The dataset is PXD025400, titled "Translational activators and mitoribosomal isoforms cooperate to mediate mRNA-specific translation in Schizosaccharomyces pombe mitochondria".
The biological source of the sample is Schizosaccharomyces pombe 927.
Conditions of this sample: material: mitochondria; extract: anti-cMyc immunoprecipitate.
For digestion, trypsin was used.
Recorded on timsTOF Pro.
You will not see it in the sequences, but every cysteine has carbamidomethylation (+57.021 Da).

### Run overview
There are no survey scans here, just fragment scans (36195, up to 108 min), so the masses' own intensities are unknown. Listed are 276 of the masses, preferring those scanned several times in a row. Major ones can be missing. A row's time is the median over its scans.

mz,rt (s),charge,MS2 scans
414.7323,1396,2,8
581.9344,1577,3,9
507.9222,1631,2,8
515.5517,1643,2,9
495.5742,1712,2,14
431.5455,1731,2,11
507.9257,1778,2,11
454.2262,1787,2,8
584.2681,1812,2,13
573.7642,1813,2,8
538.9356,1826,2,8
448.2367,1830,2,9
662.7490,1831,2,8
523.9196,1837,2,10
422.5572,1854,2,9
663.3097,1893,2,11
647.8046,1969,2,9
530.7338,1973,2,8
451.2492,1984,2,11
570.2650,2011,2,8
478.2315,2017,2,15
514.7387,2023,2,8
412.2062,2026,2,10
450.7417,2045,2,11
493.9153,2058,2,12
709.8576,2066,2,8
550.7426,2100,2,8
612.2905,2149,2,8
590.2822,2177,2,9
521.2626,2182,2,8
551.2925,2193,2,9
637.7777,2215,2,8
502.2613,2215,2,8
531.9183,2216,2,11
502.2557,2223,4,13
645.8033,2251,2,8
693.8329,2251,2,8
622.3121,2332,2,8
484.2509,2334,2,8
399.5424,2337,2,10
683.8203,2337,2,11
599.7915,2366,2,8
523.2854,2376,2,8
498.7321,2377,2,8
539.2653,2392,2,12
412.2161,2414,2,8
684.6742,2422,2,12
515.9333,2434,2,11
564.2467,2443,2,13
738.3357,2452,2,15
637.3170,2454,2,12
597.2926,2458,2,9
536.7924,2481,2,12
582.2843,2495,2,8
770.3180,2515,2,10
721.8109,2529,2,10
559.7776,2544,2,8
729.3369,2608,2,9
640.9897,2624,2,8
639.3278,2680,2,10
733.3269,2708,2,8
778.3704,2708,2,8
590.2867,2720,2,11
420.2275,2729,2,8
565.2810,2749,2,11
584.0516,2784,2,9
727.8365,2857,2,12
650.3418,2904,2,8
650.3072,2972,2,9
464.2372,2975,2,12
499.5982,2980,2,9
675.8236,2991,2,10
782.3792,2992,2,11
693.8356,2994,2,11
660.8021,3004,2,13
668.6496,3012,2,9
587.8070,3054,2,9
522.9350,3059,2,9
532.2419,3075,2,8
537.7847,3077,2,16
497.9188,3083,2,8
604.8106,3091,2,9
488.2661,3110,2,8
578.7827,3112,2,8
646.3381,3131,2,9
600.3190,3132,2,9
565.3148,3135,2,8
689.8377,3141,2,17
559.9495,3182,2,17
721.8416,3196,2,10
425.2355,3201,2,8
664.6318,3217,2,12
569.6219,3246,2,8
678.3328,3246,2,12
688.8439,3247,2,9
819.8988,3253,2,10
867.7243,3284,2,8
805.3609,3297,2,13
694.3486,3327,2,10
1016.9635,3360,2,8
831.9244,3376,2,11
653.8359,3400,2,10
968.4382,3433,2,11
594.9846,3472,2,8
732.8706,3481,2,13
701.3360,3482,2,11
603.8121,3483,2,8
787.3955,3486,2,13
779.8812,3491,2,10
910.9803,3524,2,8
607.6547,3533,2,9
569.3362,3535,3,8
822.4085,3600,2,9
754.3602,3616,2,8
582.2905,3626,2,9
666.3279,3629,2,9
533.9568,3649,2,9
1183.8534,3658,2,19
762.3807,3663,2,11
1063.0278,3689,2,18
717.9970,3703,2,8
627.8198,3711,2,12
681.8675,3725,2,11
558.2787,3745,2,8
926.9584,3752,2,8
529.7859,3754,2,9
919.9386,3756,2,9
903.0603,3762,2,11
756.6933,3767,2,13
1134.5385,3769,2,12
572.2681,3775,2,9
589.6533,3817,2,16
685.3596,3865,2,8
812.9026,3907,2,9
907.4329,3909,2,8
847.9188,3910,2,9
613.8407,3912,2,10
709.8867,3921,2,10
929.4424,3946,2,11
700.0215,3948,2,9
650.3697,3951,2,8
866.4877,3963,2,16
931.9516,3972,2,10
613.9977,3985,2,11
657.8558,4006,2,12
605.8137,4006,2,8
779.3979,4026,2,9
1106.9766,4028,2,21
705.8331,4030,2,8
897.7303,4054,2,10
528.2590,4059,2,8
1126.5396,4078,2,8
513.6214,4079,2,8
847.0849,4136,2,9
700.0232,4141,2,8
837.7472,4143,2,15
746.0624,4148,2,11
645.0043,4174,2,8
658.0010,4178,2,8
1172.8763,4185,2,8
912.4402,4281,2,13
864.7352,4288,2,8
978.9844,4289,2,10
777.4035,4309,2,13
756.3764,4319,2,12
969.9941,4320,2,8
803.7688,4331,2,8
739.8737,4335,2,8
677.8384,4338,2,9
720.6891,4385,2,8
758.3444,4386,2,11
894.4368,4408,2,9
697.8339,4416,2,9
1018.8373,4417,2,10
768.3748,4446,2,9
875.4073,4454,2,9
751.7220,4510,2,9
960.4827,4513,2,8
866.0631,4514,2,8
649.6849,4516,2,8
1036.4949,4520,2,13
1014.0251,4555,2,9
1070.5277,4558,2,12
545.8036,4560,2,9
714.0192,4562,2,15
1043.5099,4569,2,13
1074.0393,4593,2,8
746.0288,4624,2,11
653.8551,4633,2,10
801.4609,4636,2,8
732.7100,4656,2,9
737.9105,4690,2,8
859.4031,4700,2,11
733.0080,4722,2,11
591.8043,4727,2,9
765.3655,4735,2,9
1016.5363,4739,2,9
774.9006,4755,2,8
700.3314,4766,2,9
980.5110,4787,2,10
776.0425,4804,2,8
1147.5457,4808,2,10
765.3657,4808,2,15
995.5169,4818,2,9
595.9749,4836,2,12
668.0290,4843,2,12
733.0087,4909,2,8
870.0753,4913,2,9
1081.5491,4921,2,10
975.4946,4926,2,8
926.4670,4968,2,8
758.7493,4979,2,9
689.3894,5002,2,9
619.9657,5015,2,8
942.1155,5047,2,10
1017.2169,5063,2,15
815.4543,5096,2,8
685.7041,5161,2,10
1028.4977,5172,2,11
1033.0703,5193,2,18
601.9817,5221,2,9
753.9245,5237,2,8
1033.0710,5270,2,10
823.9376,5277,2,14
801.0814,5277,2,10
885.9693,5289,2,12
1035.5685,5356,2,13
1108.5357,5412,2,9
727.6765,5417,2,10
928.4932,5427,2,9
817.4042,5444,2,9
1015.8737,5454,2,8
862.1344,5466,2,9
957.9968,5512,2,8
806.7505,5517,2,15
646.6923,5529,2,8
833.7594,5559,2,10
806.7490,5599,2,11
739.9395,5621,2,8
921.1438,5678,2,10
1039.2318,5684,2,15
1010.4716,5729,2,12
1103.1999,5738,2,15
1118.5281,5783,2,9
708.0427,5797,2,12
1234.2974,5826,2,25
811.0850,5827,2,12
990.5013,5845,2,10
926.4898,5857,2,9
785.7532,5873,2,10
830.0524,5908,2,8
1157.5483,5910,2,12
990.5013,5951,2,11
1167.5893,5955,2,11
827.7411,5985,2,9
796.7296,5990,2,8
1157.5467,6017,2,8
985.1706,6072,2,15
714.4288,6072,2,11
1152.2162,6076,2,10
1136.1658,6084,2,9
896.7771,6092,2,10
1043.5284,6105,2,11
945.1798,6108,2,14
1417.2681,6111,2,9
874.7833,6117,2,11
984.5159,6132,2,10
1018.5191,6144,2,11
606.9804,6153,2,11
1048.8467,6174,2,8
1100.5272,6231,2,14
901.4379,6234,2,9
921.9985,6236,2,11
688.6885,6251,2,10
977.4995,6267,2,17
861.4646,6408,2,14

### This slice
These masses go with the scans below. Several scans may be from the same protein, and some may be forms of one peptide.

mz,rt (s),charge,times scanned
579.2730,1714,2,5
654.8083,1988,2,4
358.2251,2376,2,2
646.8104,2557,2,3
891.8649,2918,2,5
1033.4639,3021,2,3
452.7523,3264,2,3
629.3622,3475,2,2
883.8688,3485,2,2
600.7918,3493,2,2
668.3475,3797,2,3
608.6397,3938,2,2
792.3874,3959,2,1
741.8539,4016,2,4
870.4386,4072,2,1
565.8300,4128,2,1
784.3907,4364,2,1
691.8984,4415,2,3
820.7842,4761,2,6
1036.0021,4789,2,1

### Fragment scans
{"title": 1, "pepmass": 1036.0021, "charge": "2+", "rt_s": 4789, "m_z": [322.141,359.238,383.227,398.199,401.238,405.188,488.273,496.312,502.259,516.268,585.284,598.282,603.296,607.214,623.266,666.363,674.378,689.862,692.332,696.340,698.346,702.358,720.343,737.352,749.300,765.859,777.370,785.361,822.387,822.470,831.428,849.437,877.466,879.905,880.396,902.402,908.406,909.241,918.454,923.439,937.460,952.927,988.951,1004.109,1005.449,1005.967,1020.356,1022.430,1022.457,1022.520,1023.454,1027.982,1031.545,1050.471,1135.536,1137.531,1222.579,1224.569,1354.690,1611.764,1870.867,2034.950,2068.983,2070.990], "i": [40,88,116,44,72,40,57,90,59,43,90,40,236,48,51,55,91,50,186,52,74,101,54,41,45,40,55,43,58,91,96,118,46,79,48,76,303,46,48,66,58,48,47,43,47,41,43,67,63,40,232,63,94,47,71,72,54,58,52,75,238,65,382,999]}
Proposed sequence: SLLSSDVFSLNSESTNSQR
Probability correct: 99%
Competing matches: none found
Protein: Uncharacterized transcriptional regulatory protein C3C7.04 (SPAC3C7.04, O14130)
Annotation: 692.332 -> y6; 908.406 -> y8; 1022.457 -> y9; 1135.536 -> y10; 1222.579 -> y11; 1870.867 -> y17; 401.238 -> b4; 488.273 -> b5; 603.296 -> b6; 702.358 -> b7; 849.437 -> b8; 383.227 -> b4-H2O; 585.284 -> b6-H2O; 831.428 -> b8-H2O; 918.454 -> b9-H2O; 1031.545 -> b10-H2O; 2070.990 -> precursor

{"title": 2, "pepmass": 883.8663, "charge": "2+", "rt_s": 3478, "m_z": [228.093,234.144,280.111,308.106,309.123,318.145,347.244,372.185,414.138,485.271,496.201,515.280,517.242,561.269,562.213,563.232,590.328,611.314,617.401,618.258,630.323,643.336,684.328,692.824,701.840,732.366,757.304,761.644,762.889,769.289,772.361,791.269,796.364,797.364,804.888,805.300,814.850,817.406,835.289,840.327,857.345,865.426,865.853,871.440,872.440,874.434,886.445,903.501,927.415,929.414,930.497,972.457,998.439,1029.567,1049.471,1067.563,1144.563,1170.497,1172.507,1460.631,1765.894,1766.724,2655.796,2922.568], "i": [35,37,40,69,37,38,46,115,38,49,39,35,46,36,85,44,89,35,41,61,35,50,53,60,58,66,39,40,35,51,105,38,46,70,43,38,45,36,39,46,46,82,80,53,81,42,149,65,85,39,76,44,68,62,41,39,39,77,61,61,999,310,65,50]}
Proposed sequence: FCTSTGDAMGMNM(ox)ISK
Probability correct: 55%
Competing matches: FCTSTGDAMGM(ox)NMISK (prob. 35%)
The doubt is over which residue is modified.
Protein: 3-hydroxy-3-methylglutaryl-coenzyme A reductase (hmg1, Q10283)
Annotation (top candidate): 234.144 -> y2; 796.364 -> y7; 927.415 -> y8; 998.439 -> y9; 1170.497 -> y11; 308.106 -> b2; 769.289 -> b7; 840.327 -> b8; 732.366 -> y7-CH4SO; 1049.471 -> y10-CH4SO; 280.111 -> a2; 1766.724 -> precursor

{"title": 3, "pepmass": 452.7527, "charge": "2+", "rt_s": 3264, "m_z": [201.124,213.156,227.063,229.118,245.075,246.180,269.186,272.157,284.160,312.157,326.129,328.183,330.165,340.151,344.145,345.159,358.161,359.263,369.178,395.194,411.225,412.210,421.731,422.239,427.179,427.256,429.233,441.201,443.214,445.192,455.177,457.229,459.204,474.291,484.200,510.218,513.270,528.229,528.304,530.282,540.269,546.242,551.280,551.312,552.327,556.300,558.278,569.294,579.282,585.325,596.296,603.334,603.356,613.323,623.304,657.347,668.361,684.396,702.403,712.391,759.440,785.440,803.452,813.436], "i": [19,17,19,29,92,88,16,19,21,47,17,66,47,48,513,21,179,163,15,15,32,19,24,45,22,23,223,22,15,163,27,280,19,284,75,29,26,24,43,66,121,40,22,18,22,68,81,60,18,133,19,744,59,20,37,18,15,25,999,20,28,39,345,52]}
Proposed sequence: TTVEDLVK
Probability correct: 99%
Competing matches: none found
Protein: 3-hydroxy-3-methylglutaryl-coenzyme A reductase (hmg1, Q10283)
Annotation: 246.180 -> y2; 359.263 -> y3; 474.291 -> y4; 603.334 -> y5; 702.403 -> y6; 803.452 -> y7; 546.242 -> b5; 585.325 -> y5-H2O; 684.396 -> y6-H2O; 785.440 -> y7-H2O; 284.160 -> b3-H2O; 528.229 -> b5-H2O; 201.124 -> int(TV); 229.118 -> int(VE); 245.075 -> int(ED); 312.157 -> int(TVE-H2O); 330.165 -> int(TVE); 340.151 -> int(EDL-H2O); 344.145 -> int(VED); 358.161 -> int(EDL); 445.192 -> int(TVED); 457.229 -> int(VEDL)

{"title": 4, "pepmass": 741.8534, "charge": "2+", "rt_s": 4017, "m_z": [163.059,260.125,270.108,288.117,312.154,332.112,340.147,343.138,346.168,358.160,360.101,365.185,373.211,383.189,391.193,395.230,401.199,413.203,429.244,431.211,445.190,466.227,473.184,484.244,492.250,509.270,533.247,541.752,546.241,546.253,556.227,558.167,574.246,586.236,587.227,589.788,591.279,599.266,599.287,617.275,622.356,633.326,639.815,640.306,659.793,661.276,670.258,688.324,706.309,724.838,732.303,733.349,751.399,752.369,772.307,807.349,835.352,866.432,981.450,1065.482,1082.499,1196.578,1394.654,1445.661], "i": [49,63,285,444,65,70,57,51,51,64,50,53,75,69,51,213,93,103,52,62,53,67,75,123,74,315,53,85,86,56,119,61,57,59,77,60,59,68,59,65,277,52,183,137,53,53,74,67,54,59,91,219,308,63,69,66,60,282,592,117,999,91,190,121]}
Proposed sequence: ADTLTDDELNFTK
Probability correct: 99%
Competing matches: none found
Protein: Septin homolog spn1 (spn1, O36023)
Annotation: 395.230 -> y3; 509.270 -> y4; 622.356 -> y5; 751.399 -> y6; 866.432 -> y7; 981.450 -> y8; 1082.499 -> y9; 541.752 -> y9(2+); 288.117 -> b3; 401.199 -> b4; 617.275 -> b6; 732.303 -> b7; 492.250 -> y4-NH3; 1065.482 -> y9-NH3; 533.247 -> y9-NH3(2+); 589.788 -> y10-NH3(2+); 639.815 -> y11-H2O(2+); 640.306 -> y11-NH3(2+); 270.108 -> b3-H2O; 383.189 -> b4-H2O; 484.244 -> b5-H2O; 599.266 -> b6-H2O; 260.125 -> a3; 373.211 -> a4; 340.147 -> int(DEL-H2O); 358.160 -> int(DEL); 360.101 -> int(DDE); 431.211 -> int(DTLT); 445.190 -> int(LTDD); 473.184 -> int(DDEL)

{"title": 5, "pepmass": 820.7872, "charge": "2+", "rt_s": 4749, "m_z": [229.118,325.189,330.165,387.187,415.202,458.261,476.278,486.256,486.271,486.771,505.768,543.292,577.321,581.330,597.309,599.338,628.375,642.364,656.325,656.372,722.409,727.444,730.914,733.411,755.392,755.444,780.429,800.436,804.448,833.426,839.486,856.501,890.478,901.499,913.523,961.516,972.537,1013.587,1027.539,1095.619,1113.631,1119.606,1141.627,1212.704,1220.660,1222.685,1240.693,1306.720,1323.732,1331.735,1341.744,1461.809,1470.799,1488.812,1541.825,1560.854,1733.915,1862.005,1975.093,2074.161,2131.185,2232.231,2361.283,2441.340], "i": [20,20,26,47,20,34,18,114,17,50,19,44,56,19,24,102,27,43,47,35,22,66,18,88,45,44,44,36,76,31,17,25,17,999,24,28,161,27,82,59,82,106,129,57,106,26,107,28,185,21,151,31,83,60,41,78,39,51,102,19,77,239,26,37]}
Proposed sequence: none found

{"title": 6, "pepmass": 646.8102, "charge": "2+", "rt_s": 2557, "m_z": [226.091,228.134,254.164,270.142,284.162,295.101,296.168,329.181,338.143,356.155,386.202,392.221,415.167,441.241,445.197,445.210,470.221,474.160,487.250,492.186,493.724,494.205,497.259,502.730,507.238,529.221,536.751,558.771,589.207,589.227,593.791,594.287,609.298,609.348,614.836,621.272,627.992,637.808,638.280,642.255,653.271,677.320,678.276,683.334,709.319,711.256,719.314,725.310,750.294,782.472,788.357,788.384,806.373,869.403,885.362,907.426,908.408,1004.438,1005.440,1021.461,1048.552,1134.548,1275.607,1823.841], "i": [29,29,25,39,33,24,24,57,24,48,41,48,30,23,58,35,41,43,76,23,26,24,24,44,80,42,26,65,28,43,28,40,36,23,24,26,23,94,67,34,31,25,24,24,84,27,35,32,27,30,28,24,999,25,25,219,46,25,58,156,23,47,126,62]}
Proposed sequence: SALNTPAMDSSAK
Probability correct: 99%
Competing matches: none found
Protein: 3-hydroxy-3-methylglutaryl-coenzyme A reductase (hmg1, Q10283)
Annotation: 507.238 -> y5; 638.280 -> y6; 709.319 -> y7; 806.373 -> y8; 907.426 -> y9; 1021.461 -> y10; 1134.548 -> y11; 386.202 -> b4; 487.250 -> b5; 788.357 -> y8-H2O; 445.210 -> y9-H2O(2+); 1004.438 -> y10-NH3; 558.771 -> y11-H2O(2+); 594.287 -> y12-H2O(2+); 470.221 -> b5-NH3; 637.808 -> precursor-H2O(2+); 228.134 -> int(LN); 329.181 -> int(LNT); 415.167 -> int(PAMD); 589.227 -> int(PAMDSS)

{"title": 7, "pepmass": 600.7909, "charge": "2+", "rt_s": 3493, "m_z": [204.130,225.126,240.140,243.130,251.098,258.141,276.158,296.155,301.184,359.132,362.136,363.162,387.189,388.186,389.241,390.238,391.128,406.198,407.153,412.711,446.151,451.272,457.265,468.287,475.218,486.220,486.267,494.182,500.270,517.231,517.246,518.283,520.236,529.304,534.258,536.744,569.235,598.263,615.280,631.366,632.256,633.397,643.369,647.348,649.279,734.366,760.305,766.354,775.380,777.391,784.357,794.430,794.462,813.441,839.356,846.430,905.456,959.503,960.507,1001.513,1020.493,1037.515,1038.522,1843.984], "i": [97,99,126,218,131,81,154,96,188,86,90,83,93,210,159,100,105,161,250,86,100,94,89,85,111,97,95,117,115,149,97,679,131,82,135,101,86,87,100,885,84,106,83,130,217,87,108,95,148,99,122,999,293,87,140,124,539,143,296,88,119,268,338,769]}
Proposed sequence: YDQYLELEK
Probability correct: 99%
Competing matches: none found
Protein: Septin homolog spn1 (spn1, O36023)
Annotation: 276.158 -> y2; 389.241 -> y3; 518.283 -> y4; 631.366 -> y5; 794.430 -> y6; 1037.515 -> y8; 407.153 -> b3; 258.141 -> y2-H2O; 500.270 -> y4-H2O; 905.456 -> y7-NH3; 1020.493 -> y8-NH3; 388.186 -> int(YLE-H2O); 406.198 -> int(YLE); 534.258 -> int(QYLE); 1038.522 -> y8 M+1

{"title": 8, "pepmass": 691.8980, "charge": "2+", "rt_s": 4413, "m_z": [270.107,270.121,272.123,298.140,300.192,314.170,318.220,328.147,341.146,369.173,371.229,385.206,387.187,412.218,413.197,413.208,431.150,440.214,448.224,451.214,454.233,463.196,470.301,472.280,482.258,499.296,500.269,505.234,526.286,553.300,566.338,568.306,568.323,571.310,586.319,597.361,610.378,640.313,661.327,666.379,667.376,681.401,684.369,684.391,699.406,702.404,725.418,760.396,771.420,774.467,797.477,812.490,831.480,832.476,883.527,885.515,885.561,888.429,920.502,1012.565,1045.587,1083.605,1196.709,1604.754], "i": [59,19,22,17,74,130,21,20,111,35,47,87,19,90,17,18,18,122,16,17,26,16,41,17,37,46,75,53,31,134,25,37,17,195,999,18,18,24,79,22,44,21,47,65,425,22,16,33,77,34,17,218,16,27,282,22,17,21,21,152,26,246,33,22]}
Proposed sequence: SVIAEAIIPGDAVK
Probability correct: 99%
Competing matches: none found
Protein: 3-hydroxy-3-methylglutaryl-coenzyme A reductase (hmg1, Q10283)
Annotation: 586.319 -> y6; 699.406 -> y7; 812.490 -> y8; 883.527 -> y9; 1012.565 -> y10; 1083.605 -> y11; 300.192 -> b3; 371.229 -> b4; 500.269 -> b5; 571.310 -> b6; 684.391 -> b7; 797.477 -> b8; 568.306 -> y6-H2O; 681.401 -> y7-H2O; 482.258 -> b5-H2O; 553.300 -> b6-H2O; 666.379 -> b7-H2O; 472.280 -> a5; 270.107 -> int(PGD); 272.123 -> int(AEA); 314.170 -> int(IAE); 341.146 -> int(PGDA); 385.206 -> int(IAEA); 440.214 -> int(PGDAV)

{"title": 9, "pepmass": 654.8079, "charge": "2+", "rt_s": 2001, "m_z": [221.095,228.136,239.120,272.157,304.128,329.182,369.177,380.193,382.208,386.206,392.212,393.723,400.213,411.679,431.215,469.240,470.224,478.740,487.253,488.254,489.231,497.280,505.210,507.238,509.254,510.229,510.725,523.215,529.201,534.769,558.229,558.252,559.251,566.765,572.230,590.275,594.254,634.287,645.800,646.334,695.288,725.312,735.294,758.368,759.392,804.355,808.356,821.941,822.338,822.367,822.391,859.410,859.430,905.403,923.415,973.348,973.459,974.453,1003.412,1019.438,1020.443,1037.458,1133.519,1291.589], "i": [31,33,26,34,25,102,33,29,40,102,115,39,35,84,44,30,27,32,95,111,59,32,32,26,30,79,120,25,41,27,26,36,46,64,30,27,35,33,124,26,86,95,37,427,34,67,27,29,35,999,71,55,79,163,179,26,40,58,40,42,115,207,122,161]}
Compared with scan 6, this peptide measures about 16.00 Da heavier. The peaks in common include scan 6's b4, b5 and y5. Moved by the same mass: scan 6's y7 to 725.312, y8 to 822.367, y9 to 923.415, y10 to 1037.458.
Proposed sequence: SALNTPAM(ox)DSSAK
Probability correct: 99%
Competing matches: none found
Protein: 3-hydroxy-3-methylglutaryl-coenzyme A reductase (hmg1, Q10283)
Annotation: 392.212 -> y4; 507.238 -> y5; 725.312 -> y7; 822.367 -> y8; 411.679 -> y8(2+); 923.415 -> y9; 1037.458 -> y10; 272.157 -> b3; 386.206 -> b4; 487.253 -> b5; 489.231 -> y5-H2O; 590.275 -> y6-CH4SO; 758.368 -> y8-CH4SO; 804.355 -> y8-H2O; 859.410 -> y9-CH4SO; 905.403 -> y9-H2O; 973.459 -> y10-CH4SO; 1019.438 -> y10-H2O; 1020.443 -> y10-NH3; 510.229 -> y10-H2O(2+); 510.725 -> y10-NH3(2+); 1133.519 -> y11-NH3; 566.765 -> y11-H2O(2+); 369.177 -> b4-NH3; 469.240 -> b5-H2O; 470.224 -> b5-NH3; 645.800 -> precursor-H2O(2+); 228.136 -> int(LN); 329.182 -> int(LNT)

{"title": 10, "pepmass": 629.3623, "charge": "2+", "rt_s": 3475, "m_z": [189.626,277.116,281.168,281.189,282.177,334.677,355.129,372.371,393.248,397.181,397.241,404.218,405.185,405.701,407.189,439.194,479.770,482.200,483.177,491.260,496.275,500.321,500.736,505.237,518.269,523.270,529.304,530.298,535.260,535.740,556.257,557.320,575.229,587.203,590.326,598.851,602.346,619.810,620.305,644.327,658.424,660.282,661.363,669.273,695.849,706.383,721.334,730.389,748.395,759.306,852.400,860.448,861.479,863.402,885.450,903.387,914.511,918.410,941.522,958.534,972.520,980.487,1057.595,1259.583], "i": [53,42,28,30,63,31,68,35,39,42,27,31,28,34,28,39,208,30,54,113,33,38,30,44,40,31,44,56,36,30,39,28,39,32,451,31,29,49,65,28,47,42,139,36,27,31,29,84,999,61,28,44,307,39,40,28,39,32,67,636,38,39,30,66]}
Proposed sequence: VTVPISAVSTQR
Probability correct: 99%
Competing matches: none found
Protein: Probable fructose-2,6-bisphosphatase C732.02c (SPAC732.02c, Q9URZ7)
Annotation: 491.260 -> y4; 590.326 -> y5; 661.363 -> y6; 748.395 -> y7; 861.479 -> y8; 958.534 -> y9; 479.770 -> y9(2+); 1057.595 -> y10; 529.304 -> y10(2+); 397.241 -> b4; 644.327 -> y6-NH3; 730.389 -> y7-H2O; 282.177 -> b3-H2O

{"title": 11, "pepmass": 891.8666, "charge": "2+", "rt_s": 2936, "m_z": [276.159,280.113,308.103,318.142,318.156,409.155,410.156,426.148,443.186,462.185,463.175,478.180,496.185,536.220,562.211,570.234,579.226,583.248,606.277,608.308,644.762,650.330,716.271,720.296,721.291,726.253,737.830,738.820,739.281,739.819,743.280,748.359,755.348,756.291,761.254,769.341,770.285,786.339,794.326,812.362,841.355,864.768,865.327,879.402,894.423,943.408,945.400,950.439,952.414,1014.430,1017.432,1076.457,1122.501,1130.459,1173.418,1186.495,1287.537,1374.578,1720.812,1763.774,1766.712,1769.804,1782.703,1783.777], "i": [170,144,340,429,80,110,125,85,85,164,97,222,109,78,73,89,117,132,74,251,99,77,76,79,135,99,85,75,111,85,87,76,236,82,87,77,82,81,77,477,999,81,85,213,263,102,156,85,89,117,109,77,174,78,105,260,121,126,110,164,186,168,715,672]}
Proposed sequence: FCTSTGDAMGM(ox)NM(ox)ISK
Probability correct: 99%
Competing matches: none found
Protein: 3-hydroxy-3-methylglutaryl-coenzyme A reductase (hmg1, Q10283)
Annotation: 608.308 -> y5; 755.348 -> y6; 812.362 -> y7; 943.408 -> y8; 1014.430 -> y9; 1186.495 -> y11; 1287.537 -> y12; 1374.578 -> y13; 308.103 -> b2; 409.155 -> b3; 496.185 -> b4; 879.402 -> y8-CH4SO; 950.439 -> y9-CH4SO; 478.180 -> b4-H2O; 579.226 -> b5-H2O; 280.113 -> a2

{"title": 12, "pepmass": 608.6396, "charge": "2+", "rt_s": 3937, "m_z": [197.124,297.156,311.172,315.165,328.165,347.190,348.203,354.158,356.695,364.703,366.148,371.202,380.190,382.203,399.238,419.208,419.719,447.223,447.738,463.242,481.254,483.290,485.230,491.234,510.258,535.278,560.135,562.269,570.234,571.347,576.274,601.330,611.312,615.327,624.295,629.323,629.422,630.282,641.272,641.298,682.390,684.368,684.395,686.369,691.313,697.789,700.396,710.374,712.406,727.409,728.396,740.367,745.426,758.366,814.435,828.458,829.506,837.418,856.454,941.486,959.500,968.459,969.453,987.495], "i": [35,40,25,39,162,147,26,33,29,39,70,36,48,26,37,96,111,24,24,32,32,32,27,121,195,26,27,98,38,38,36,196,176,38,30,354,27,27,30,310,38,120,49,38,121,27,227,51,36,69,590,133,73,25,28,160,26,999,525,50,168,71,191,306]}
Proposed sequence: not identified

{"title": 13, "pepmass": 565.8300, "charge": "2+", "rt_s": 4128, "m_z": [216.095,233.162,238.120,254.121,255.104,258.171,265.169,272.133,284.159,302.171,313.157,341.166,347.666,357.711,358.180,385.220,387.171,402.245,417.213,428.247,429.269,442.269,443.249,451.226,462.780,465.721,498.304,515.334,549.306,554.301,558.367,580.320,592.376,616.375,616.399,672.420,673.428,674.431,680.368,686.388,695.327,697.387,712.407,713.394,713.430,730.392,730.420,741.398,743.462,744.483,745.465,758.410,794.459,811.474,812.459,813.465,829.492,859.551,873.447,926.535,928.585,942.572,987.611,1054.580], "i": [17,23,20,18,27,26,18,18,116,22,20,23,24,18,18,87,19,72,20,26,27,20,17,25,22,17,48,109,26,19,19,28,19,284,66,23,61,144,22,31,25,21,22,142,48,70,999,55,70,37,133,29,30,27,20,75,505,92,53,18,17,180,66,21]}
Proposed sequence: STLVNTLLNR
Probability correct: 99%
Competing matches: none found
Protein: Septin homolog spn1 (spn1, O36023)
Annotation: 402.245 -> y3; 515.334 -> y4; 616.375 -> y5; 730.420 -> y6; 829.492 -> y7; 942.572 -> y8; 302.171 -> b3; 272.133 -> y2-NH3; 385.220 -> y3-NH3; 498.304 -> y4-NH3; 712.407 -> y6-H2O; 713.394 -> y6-NH3; 811.474 -> y7-H2O; 812.459 -> y7-NH3; 462.780 -> y8-H2O(2+); 284.159 -> b3-H2O; 428.247 -> int(TLVN); 442.269 -> int(NTLL)

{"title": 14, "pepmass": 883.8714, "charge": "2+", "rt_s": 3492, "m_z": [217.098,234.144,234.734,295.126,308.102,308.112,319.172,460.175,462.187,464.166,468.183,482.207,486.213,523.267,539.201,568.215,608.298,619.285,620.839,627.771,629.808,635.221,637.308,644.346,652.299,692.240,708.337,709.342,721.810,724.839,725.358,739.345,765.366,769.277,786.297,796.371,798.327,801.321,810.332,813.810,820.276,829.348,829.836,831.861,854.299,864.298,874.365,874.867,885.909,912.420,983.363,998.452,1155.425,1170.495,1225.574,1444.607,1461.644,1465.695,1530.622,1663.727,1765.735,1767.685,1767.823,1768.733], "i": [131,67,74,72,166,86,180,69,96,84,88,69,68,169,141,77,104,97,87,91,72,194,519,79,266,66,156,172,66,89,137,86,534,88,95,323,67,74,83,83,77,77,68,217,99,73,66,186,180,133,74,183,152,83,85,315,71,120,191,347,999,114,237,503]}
Against scan 11, the neutral mass is about 15.99 Da lighter. The peaks in common include scan 11's b2 and y5. Moved by the same mass: scan 11's y6 to 739.345, y7 to 796.371, y9 to 998.452, y11 to 1170.495.
Proposed sequence: FCTSTGDAMGMNM(ox)ISK
Probability correct: 85%
Competing matches: FCTSTGDAMGM(ox)NMISK (prob. 10%)
The doubt is over which residue is modified.
Protein: 3-hydroxy-3-methylglutaryl-coenzyme A reductase (hmg1, Q10283)
Annotation (top candidate): 234.144 -> y2; 608.298 -> y5; 739.345 -> y6; 796.371 -> y7; 998.452 -> y9; 1170.495 -> y11; 810.332 -> y15(2+); 308.102 -> b2; 769.277 -> b7; 627.771 -> y12-NH3(2+); 721.810 -> y14-NH3(2+); 801.321 -> y15-H2O(2+); 874.867 -> precursor-H2O(2+)
Looks chimeric with: FSSCGGGGGSFGAGGGFGSR [z=2] - 319.172 -> y3; 637.308 -> y7; 708.337 -> y8; 765.366 -> y9; 1444.607 -> y17

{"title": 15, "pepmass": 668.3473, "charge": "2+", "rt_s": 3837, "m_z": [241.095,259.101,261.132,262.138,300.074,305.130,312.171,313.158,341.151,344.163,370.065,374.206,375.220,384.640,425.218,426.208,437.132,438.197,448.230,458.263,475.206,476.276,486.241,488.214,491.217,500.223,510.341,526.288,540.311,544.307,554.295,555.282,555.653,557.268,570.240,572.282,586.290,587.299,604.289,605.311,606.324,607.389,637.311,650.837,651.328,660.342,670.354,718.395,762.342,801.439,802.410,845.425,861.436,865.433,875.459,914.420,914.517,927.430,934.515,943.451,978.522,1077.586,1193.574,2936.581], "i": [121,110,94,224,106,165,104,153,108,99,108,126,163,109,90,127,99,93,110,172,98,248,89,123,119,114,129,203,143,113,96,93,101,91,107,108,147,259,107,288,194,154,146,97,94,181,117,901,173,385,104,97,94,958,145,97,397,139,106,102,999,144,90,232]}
Proposed sequence: GNSVIM(ox)IETLDK
Probability correct: 99%
Competing matches: none found
Protein: Small nuclear ribonucleoprotein G (smg1, O74966)
Annotation: 262.138 -> y2; 375.220 -> y3; 476.276 -> y4; 605.311 -> y5; 718.395 -> y6; 865.433 -> y7; 978.522 -> y8; 1077.586 -> y9; 259.101 -> b3; 458.263 -> y4-H2O; 587.299 -> y5-H2O; 914.517 -> y8-CH4SO; 241.095 -> b3-H2O; 341.151 -> b4-NH3; 554.295 -> b6-CH4SO; 943.451 -> b9-H2O; 491.217 -> int(M(ox)IET)

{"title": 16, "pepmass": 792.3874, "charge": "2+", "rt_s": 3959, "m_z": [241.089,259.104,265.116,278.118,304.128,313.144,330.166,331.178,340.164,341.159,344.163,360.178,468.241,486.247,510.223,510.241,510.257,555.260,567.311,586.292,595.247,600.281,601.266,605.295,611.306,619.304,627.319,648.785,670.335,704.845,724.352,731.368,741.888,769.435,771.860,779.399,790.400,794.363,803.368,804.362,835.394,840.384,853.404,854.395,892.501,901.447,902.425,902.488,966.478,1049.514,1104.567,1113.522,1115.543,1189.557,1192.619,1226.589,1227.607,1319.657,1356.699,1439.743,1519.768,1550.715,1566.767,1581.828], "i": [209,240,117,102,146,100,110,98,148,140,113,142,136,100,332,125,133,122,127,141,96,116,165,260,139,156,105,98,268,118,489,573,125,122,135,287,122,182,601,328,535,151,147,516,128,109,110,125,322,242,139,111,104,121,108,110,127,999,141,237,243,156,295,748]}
Relative to scan 15, the neutral mass is about 248.08 Da heavier. Shared peaks include scan 15's b3. Moved by the same mass: scan 15's y2 to 510.223 (y4 here), y4 to 724.352 (y6 here), y5 to 853.404 (y7 here), y6 to 966.478 (y8 here), y7 to 1113.522 (y9 here).
Proposed sequence: GNSVIM(ox)IETLDKM(ox)T
Probability correct: 99%
Competing matches: none found
Protein: Small nuclear ribonucleoprotein G (smg1, O74966)
Annotation: 510.223 -> y4; 724.352 -> y6; 853.404 -> y7; 966.478 -> y8; 1113.522 -> y9; 1226.589 -> y10; 259.104 -> b3; 731.368 -> b7; 1189.557 -> b11; 605.295 -> y5-H2O; 835.394 -> y7-H2O; 1049.514 -> y9-CH4SO; 241.089 -> b3-H2O; 340.164 -> b4-H2O; 600.281 -> b6-H2O; 601.266 -> b6-NH3; 330.166 -> int(TLD)

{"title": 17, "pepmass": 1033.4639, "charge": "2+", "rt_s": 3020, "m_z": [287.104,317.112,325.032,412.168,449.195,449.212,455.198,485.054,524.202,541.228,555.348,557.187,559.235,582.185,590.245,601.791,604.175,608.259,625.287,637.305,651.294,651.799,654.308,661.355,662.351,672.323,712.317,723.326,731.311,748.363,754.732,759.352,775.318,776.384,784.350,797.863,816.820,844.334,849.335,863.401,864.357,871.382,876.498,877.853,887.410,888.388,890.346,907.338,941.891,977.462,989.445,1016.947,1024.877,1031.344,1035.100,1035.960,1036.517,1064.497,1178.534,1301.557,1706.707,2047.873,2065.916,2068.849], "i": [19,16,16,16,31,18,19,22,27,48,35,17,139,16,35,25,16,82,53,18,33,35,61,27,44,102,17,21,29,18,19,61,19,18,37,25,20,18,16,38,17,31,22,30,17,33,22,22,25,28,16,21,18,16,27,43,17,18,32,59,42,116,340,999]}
Proposed sequence: EIDNSLSENSNSDSENLAK
Probability correct: 99%
Competing matches: none found
Protein: Probable fructose-2,6-bisphosphatase C732.02c (SPAC732.02c, Q9URZ7)
Annotation: 661.355 -> y6; 776.384 -> y7; 863.401 -> y8; 977.462 -> y9; 1064.497 -> y10; 1178.534 -> y11; 797.863 -> y15(2+); 559.235 -> b5; 672.323 -> b6; 759.352 -> b7; 888.388 -> b8; 541.228 -> b5-H2O; 654.308 -> b6-H2O; 871.382 -> b8-NH3; 2065.916 -> precursor

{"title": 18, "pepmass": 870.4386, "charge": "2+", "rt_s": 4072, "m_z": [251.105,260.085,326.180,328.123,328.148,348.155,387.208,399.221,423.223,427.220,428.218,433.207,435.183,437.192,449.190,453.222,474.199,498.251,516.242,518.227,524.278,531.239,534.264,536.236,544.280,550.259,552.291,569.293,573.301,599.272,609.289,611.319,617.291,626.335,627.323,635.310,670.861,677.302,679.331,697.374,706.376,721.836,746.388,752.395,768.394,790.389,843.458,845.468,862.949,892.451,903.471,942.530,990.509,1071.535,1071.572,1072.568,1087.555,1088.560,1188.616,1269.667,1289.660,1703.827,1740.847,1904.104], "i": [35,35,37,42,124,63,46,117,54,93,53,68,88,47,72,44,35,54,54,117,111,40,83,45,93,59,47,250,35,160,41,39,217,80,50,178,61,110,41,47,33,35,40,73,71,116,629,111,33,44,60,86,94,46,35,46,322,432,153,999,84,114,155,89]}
Proposed sequence: VSTYTTPSLIEVCNR
Probability correct: 99%
Competing matches: none found
Protein: Uncharacterized transcriptional regulatory protein C3C7.04 (SPAC3C7.04, O14130)
Annotation: 449.190 -> y3; 677.302 -> y5; 790.389 -> y6; 903.471 -> y7; 990.509 -> y8; 1087.555 -> y9; 544.280 -> y9(2+); 1188.616 -> y10; 1289.660 -> y11; 531.239 -> y4-NH3; 768.394 -> y13-H2O(2+); 433.207 -> b4-H2O; 534.264 -> b5-H2O; 635.310 -> b6-H2O; 399.221 -> int(TPSL); 1088.560 -> y9 M+1

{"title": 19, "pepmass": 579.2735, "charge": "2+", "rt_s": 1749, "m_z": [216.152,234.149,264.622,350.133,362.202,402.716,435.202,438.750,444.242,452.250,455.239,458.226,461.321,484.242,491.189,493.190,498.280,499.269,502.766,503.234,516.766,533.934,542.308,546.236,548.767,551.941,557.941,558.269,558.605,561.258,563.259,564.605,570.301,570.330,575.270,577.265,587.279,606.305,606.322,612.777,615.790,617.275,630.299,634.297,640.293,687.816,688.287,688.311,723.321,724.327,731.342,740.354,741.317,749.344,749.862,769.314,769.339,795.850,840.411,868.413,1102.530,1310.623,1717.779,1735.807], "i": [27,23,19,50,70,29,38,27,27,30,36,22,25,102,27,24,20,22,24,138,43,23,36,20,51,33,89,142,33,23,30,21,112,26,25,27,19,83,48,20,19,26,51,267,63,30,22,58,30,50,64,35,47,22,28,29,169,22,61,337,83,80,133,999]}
Proposed sequence: not identified

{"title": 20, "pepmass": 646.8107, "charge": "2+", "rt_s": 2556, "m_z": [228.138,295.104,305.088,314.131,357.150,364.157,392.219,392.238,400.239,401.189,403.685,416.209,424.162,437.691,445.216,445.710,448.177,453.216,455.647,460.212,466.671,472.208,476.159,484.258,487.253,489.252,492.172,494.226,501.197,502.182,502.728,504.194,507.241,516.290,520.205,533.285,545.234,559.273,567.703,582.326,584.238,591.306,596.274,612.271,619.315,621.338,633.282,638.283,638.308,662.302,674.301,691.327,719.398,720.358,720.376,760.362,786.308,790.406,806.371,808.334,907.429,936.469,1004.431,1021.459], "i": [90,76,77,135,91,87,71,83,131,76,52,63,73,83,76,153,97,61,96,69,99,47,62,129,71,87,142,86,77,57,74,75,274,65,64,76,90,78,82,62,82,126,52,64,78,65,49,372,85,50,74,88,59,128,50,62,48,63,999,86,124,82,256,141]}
The same precursor as scan 6 and at about the same time. Recurring here: scan 6's b5, y5, y6, y8, y9 and y10.
Proposed sequence: SALNTPAMDSSAK
Probability correct: 99%
Competing matches: none found
Protein: 3-hydroxy-3-methylglutaryl-coenzyme A reductase (hmg1, Q10283)
Annotation: 392.219 -> y4; 507.241 -> y5; 638.283 -> y6; 806.371 -> y8; 403.685 -> y8(2+); 907.429 -> y9; 1021.459 -> y10; 487.253 -> b5; 445.216 -> y9-H2O(2+); 1004.431 -> y10-NH3; 502.728 -> y10-NH3(2+); 559.273 -> y11-NH3(2+); 638.308 -> precursor-NH3(2+); 401.189 -> int(TPAM)

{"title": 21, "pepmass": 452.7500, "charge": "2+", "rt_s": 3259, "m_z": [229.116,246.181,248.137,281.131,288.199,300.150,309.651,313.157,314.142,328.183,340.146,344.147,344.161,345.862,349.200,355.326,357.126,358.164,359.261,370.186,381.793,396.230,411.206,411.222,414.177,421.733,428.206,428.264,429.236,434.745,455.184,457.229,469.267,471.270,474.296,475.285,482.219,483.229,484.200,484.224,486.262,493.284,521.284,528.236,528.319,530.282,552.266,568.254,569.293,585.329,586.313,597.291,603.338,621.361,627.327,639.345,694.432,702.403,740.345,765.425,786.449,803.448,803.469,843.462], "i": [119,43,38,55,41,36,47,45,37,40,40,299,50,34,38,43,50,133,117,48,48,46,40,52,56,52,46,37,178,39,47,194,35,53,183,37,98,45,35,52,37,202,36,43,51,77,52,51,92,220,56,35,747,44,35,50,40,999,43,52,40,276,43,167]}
Same precursor as scan 3 and at about the same time. Recurring here: scan 3's y2, y3, y4, y5, y6 and y7.
Proposed sequence: TTVEDLVK
Probability correct: 99%
Competing matches: none found
Protein: 3-hydroxy-3-methylglutaryl-coenzyme A reductase (hmg1, Q10283)
Annotation: 246.181 -> y2; 359.261 -> y3; 474.296 -> y4; 603.338 -> y5; 702.403 -> y6; 803.448 -> y7; 585.329 -> y5-H2O; 586.313 -> y5-NH3; 528.236 -> b5-H2O; 229.116 -> int(VE); 344.147 -> int(VED); 457.229 -> int(VEDL)

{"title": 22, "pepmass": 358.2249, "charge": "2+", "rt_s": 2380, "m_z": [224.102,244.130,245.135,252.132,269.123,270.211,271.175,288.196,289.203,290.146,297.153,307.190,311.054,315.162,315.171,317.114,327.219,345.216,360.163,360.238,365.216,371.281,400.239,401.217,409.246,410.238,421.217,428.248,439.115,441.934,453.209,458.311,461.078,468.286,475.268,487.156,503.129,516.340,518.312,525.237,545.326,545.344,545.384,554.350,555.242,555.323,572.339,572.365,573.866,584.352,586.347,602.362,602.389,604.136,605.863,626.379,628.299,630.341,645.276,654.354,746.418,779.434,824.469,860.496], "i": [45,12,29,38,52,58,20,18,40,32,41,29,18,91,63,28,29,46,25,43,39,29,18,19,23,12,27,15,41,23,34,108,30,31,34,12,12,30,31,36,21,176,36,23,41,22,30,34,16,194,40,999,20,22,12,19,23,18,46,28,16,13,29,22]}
Proposed sequence: IGSVAIR
Probability correct: 70%
Competing matches: something else (prob. 30%)
Protein: Small nuclear ribonucleoprotein G (smg1, O74966), if the peptide is right
Annotation: 458.311 -> y4; 545.344 -> y5; 602.362 -> y6; 428.248 -> b5; 271.175 -> y2-NH3; 584.352 -> y6-H2O; 410.238 -> b5-H2O; 244.130 -> int(GSV)

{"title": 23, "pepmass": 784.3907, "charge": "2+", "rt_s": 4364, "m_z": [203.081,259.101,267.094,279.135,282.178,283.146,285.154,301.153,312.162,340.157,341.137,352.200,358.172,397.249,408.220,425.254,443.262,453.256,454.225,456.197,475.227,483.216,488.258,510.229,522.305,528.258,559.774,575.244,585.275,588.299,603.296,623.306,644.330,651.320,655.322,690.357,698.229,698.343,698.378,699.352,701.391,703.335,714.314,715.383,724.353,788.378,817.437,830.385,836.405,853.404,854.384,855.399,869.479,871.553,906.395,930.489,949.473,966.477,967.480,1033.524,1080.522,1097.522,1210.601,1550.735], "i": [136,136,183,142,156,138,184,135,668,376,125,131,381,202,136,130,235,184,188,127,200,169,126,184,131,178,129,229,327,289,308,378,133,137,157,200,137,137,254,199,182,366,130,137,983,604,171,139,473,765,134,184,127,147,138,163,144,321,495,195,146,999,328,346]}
Relative to scan 16, the neutral mass is about 15.99 Da lighter. Recurring here: that scan's b3, y4, y6, y7 and y8. Shifted by that mass: that scan's b7 to 715.383, y9 to 1097.522, y10 to 1210.601.
Proposed sequence: GNSVIMIETLDKM(ox)T
Probability correct: 99%
Competing matches: none found
Protein: Small nuclear ribonucleoprotein G (smg1, O74966)
Annotation: 510.229 -> y4; 623.306 -> y5; 724.353 -> y6; 853.404 -> y7; 966.477 -> y8; 1097.522 -> y9; 1210.601 -> y10; 259.101 -> b3; 358.172 -> b4; 715.383 -> b7; 949.473 -> y8-NH3; 475.227 -> y8-NH3(2+); 1033.524 -> y9-CH4SO; 690.357 -> y12-NH3(2+); 340.157 -> b4-H2O; 454.225 -> b5-NH3; 585.275 -> b6-NH3; 698.343 -> b7-NH3; 301.153 -> int(NSV)

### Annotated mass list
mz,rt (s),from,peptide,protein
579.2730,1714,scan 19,unknown,-
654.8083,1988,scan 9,SALNTPAM(ox)DSSAK,hmg1
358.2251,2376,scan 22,IGSVAIR (uncertain),"smg1, if the peptide is right"
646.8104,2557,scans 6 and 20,SALNTPAMDSSAK,hmg1
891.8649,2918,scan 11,FCTSTGDAMGM(ox)NM(ox)ISK,hmg1
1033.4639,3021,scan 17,EIDNSLSENSNSDSENLAK,SPAC732.02c
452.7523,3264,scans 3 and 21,TTVEDLVK,hmg1
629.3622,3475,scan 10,VTVPISAVSTQR,SPAC732.02c
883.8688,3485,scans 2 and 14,FCTSTGDAMGMNM(ox)ISK (site uncertain),hmg1
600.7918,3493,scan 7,YDQYLELEK,spn1
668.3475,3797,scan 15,GNSVIM(ox)IETLDK,smg1
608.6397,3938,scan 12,unknown,-
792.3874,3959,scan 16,GNSVIM(ox)IETLDKM(ox)T,smg1
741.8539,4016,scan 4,ADTLTDDELNFTK,spn1
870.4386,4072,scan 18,VSTYTTPSLIEVCNR,SPAC3C7.04
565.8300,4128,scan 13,STLVNTLLNR,spn1
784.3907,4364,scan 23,GNSVIMIETLDKM(ox)T,smg1
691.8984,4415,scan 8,SVIAEAIIPGDAVK,hmg1
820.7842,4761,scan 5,unknown,-
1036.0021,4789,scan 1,SLLSSDVFSLNSESTNSQR,SPAC3C7.04

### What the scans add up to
- Scans 1 and 18: 2 peptides of Uncharacterized transcriptional regulatory protein C3C7.04 (SPAC3C7.04, O14130). These scans cover residues 105-119 and 125-143 of its 783 residues.
- Scans 2, 3, 6, 8, 9, 11, 14, 20 and 21: 4 peptides of 3-hydroxy-3-methylglutaryl-coenzyme A reductase (hmg1, Q10283). These scans cover residues 800-815, 860-873, 878-885 and 1024-1036 of its 1053 residues.
- Scans 4, 7 and 13: 3 peptides of Septin homolog spn1 (spn1, O36023). These scans cover residues 109-118, 187-195 and 245-257 of its 469 residues.
- Scans 10 and 17: 2 peptides of Probable fructose-2,6-bisphosphatase C732.02c (SPAC732.02c, Q9URZ7). These scans cover residues 47-65 and 394-405 of its 408 residues.
- Scans 15, 16 and 23: 2 peptides of Small nuclear ribonucleoprotein G (smg1, O74966). These scans cover residues 64-77 of its 77 residues. Scan 22 may belong here too.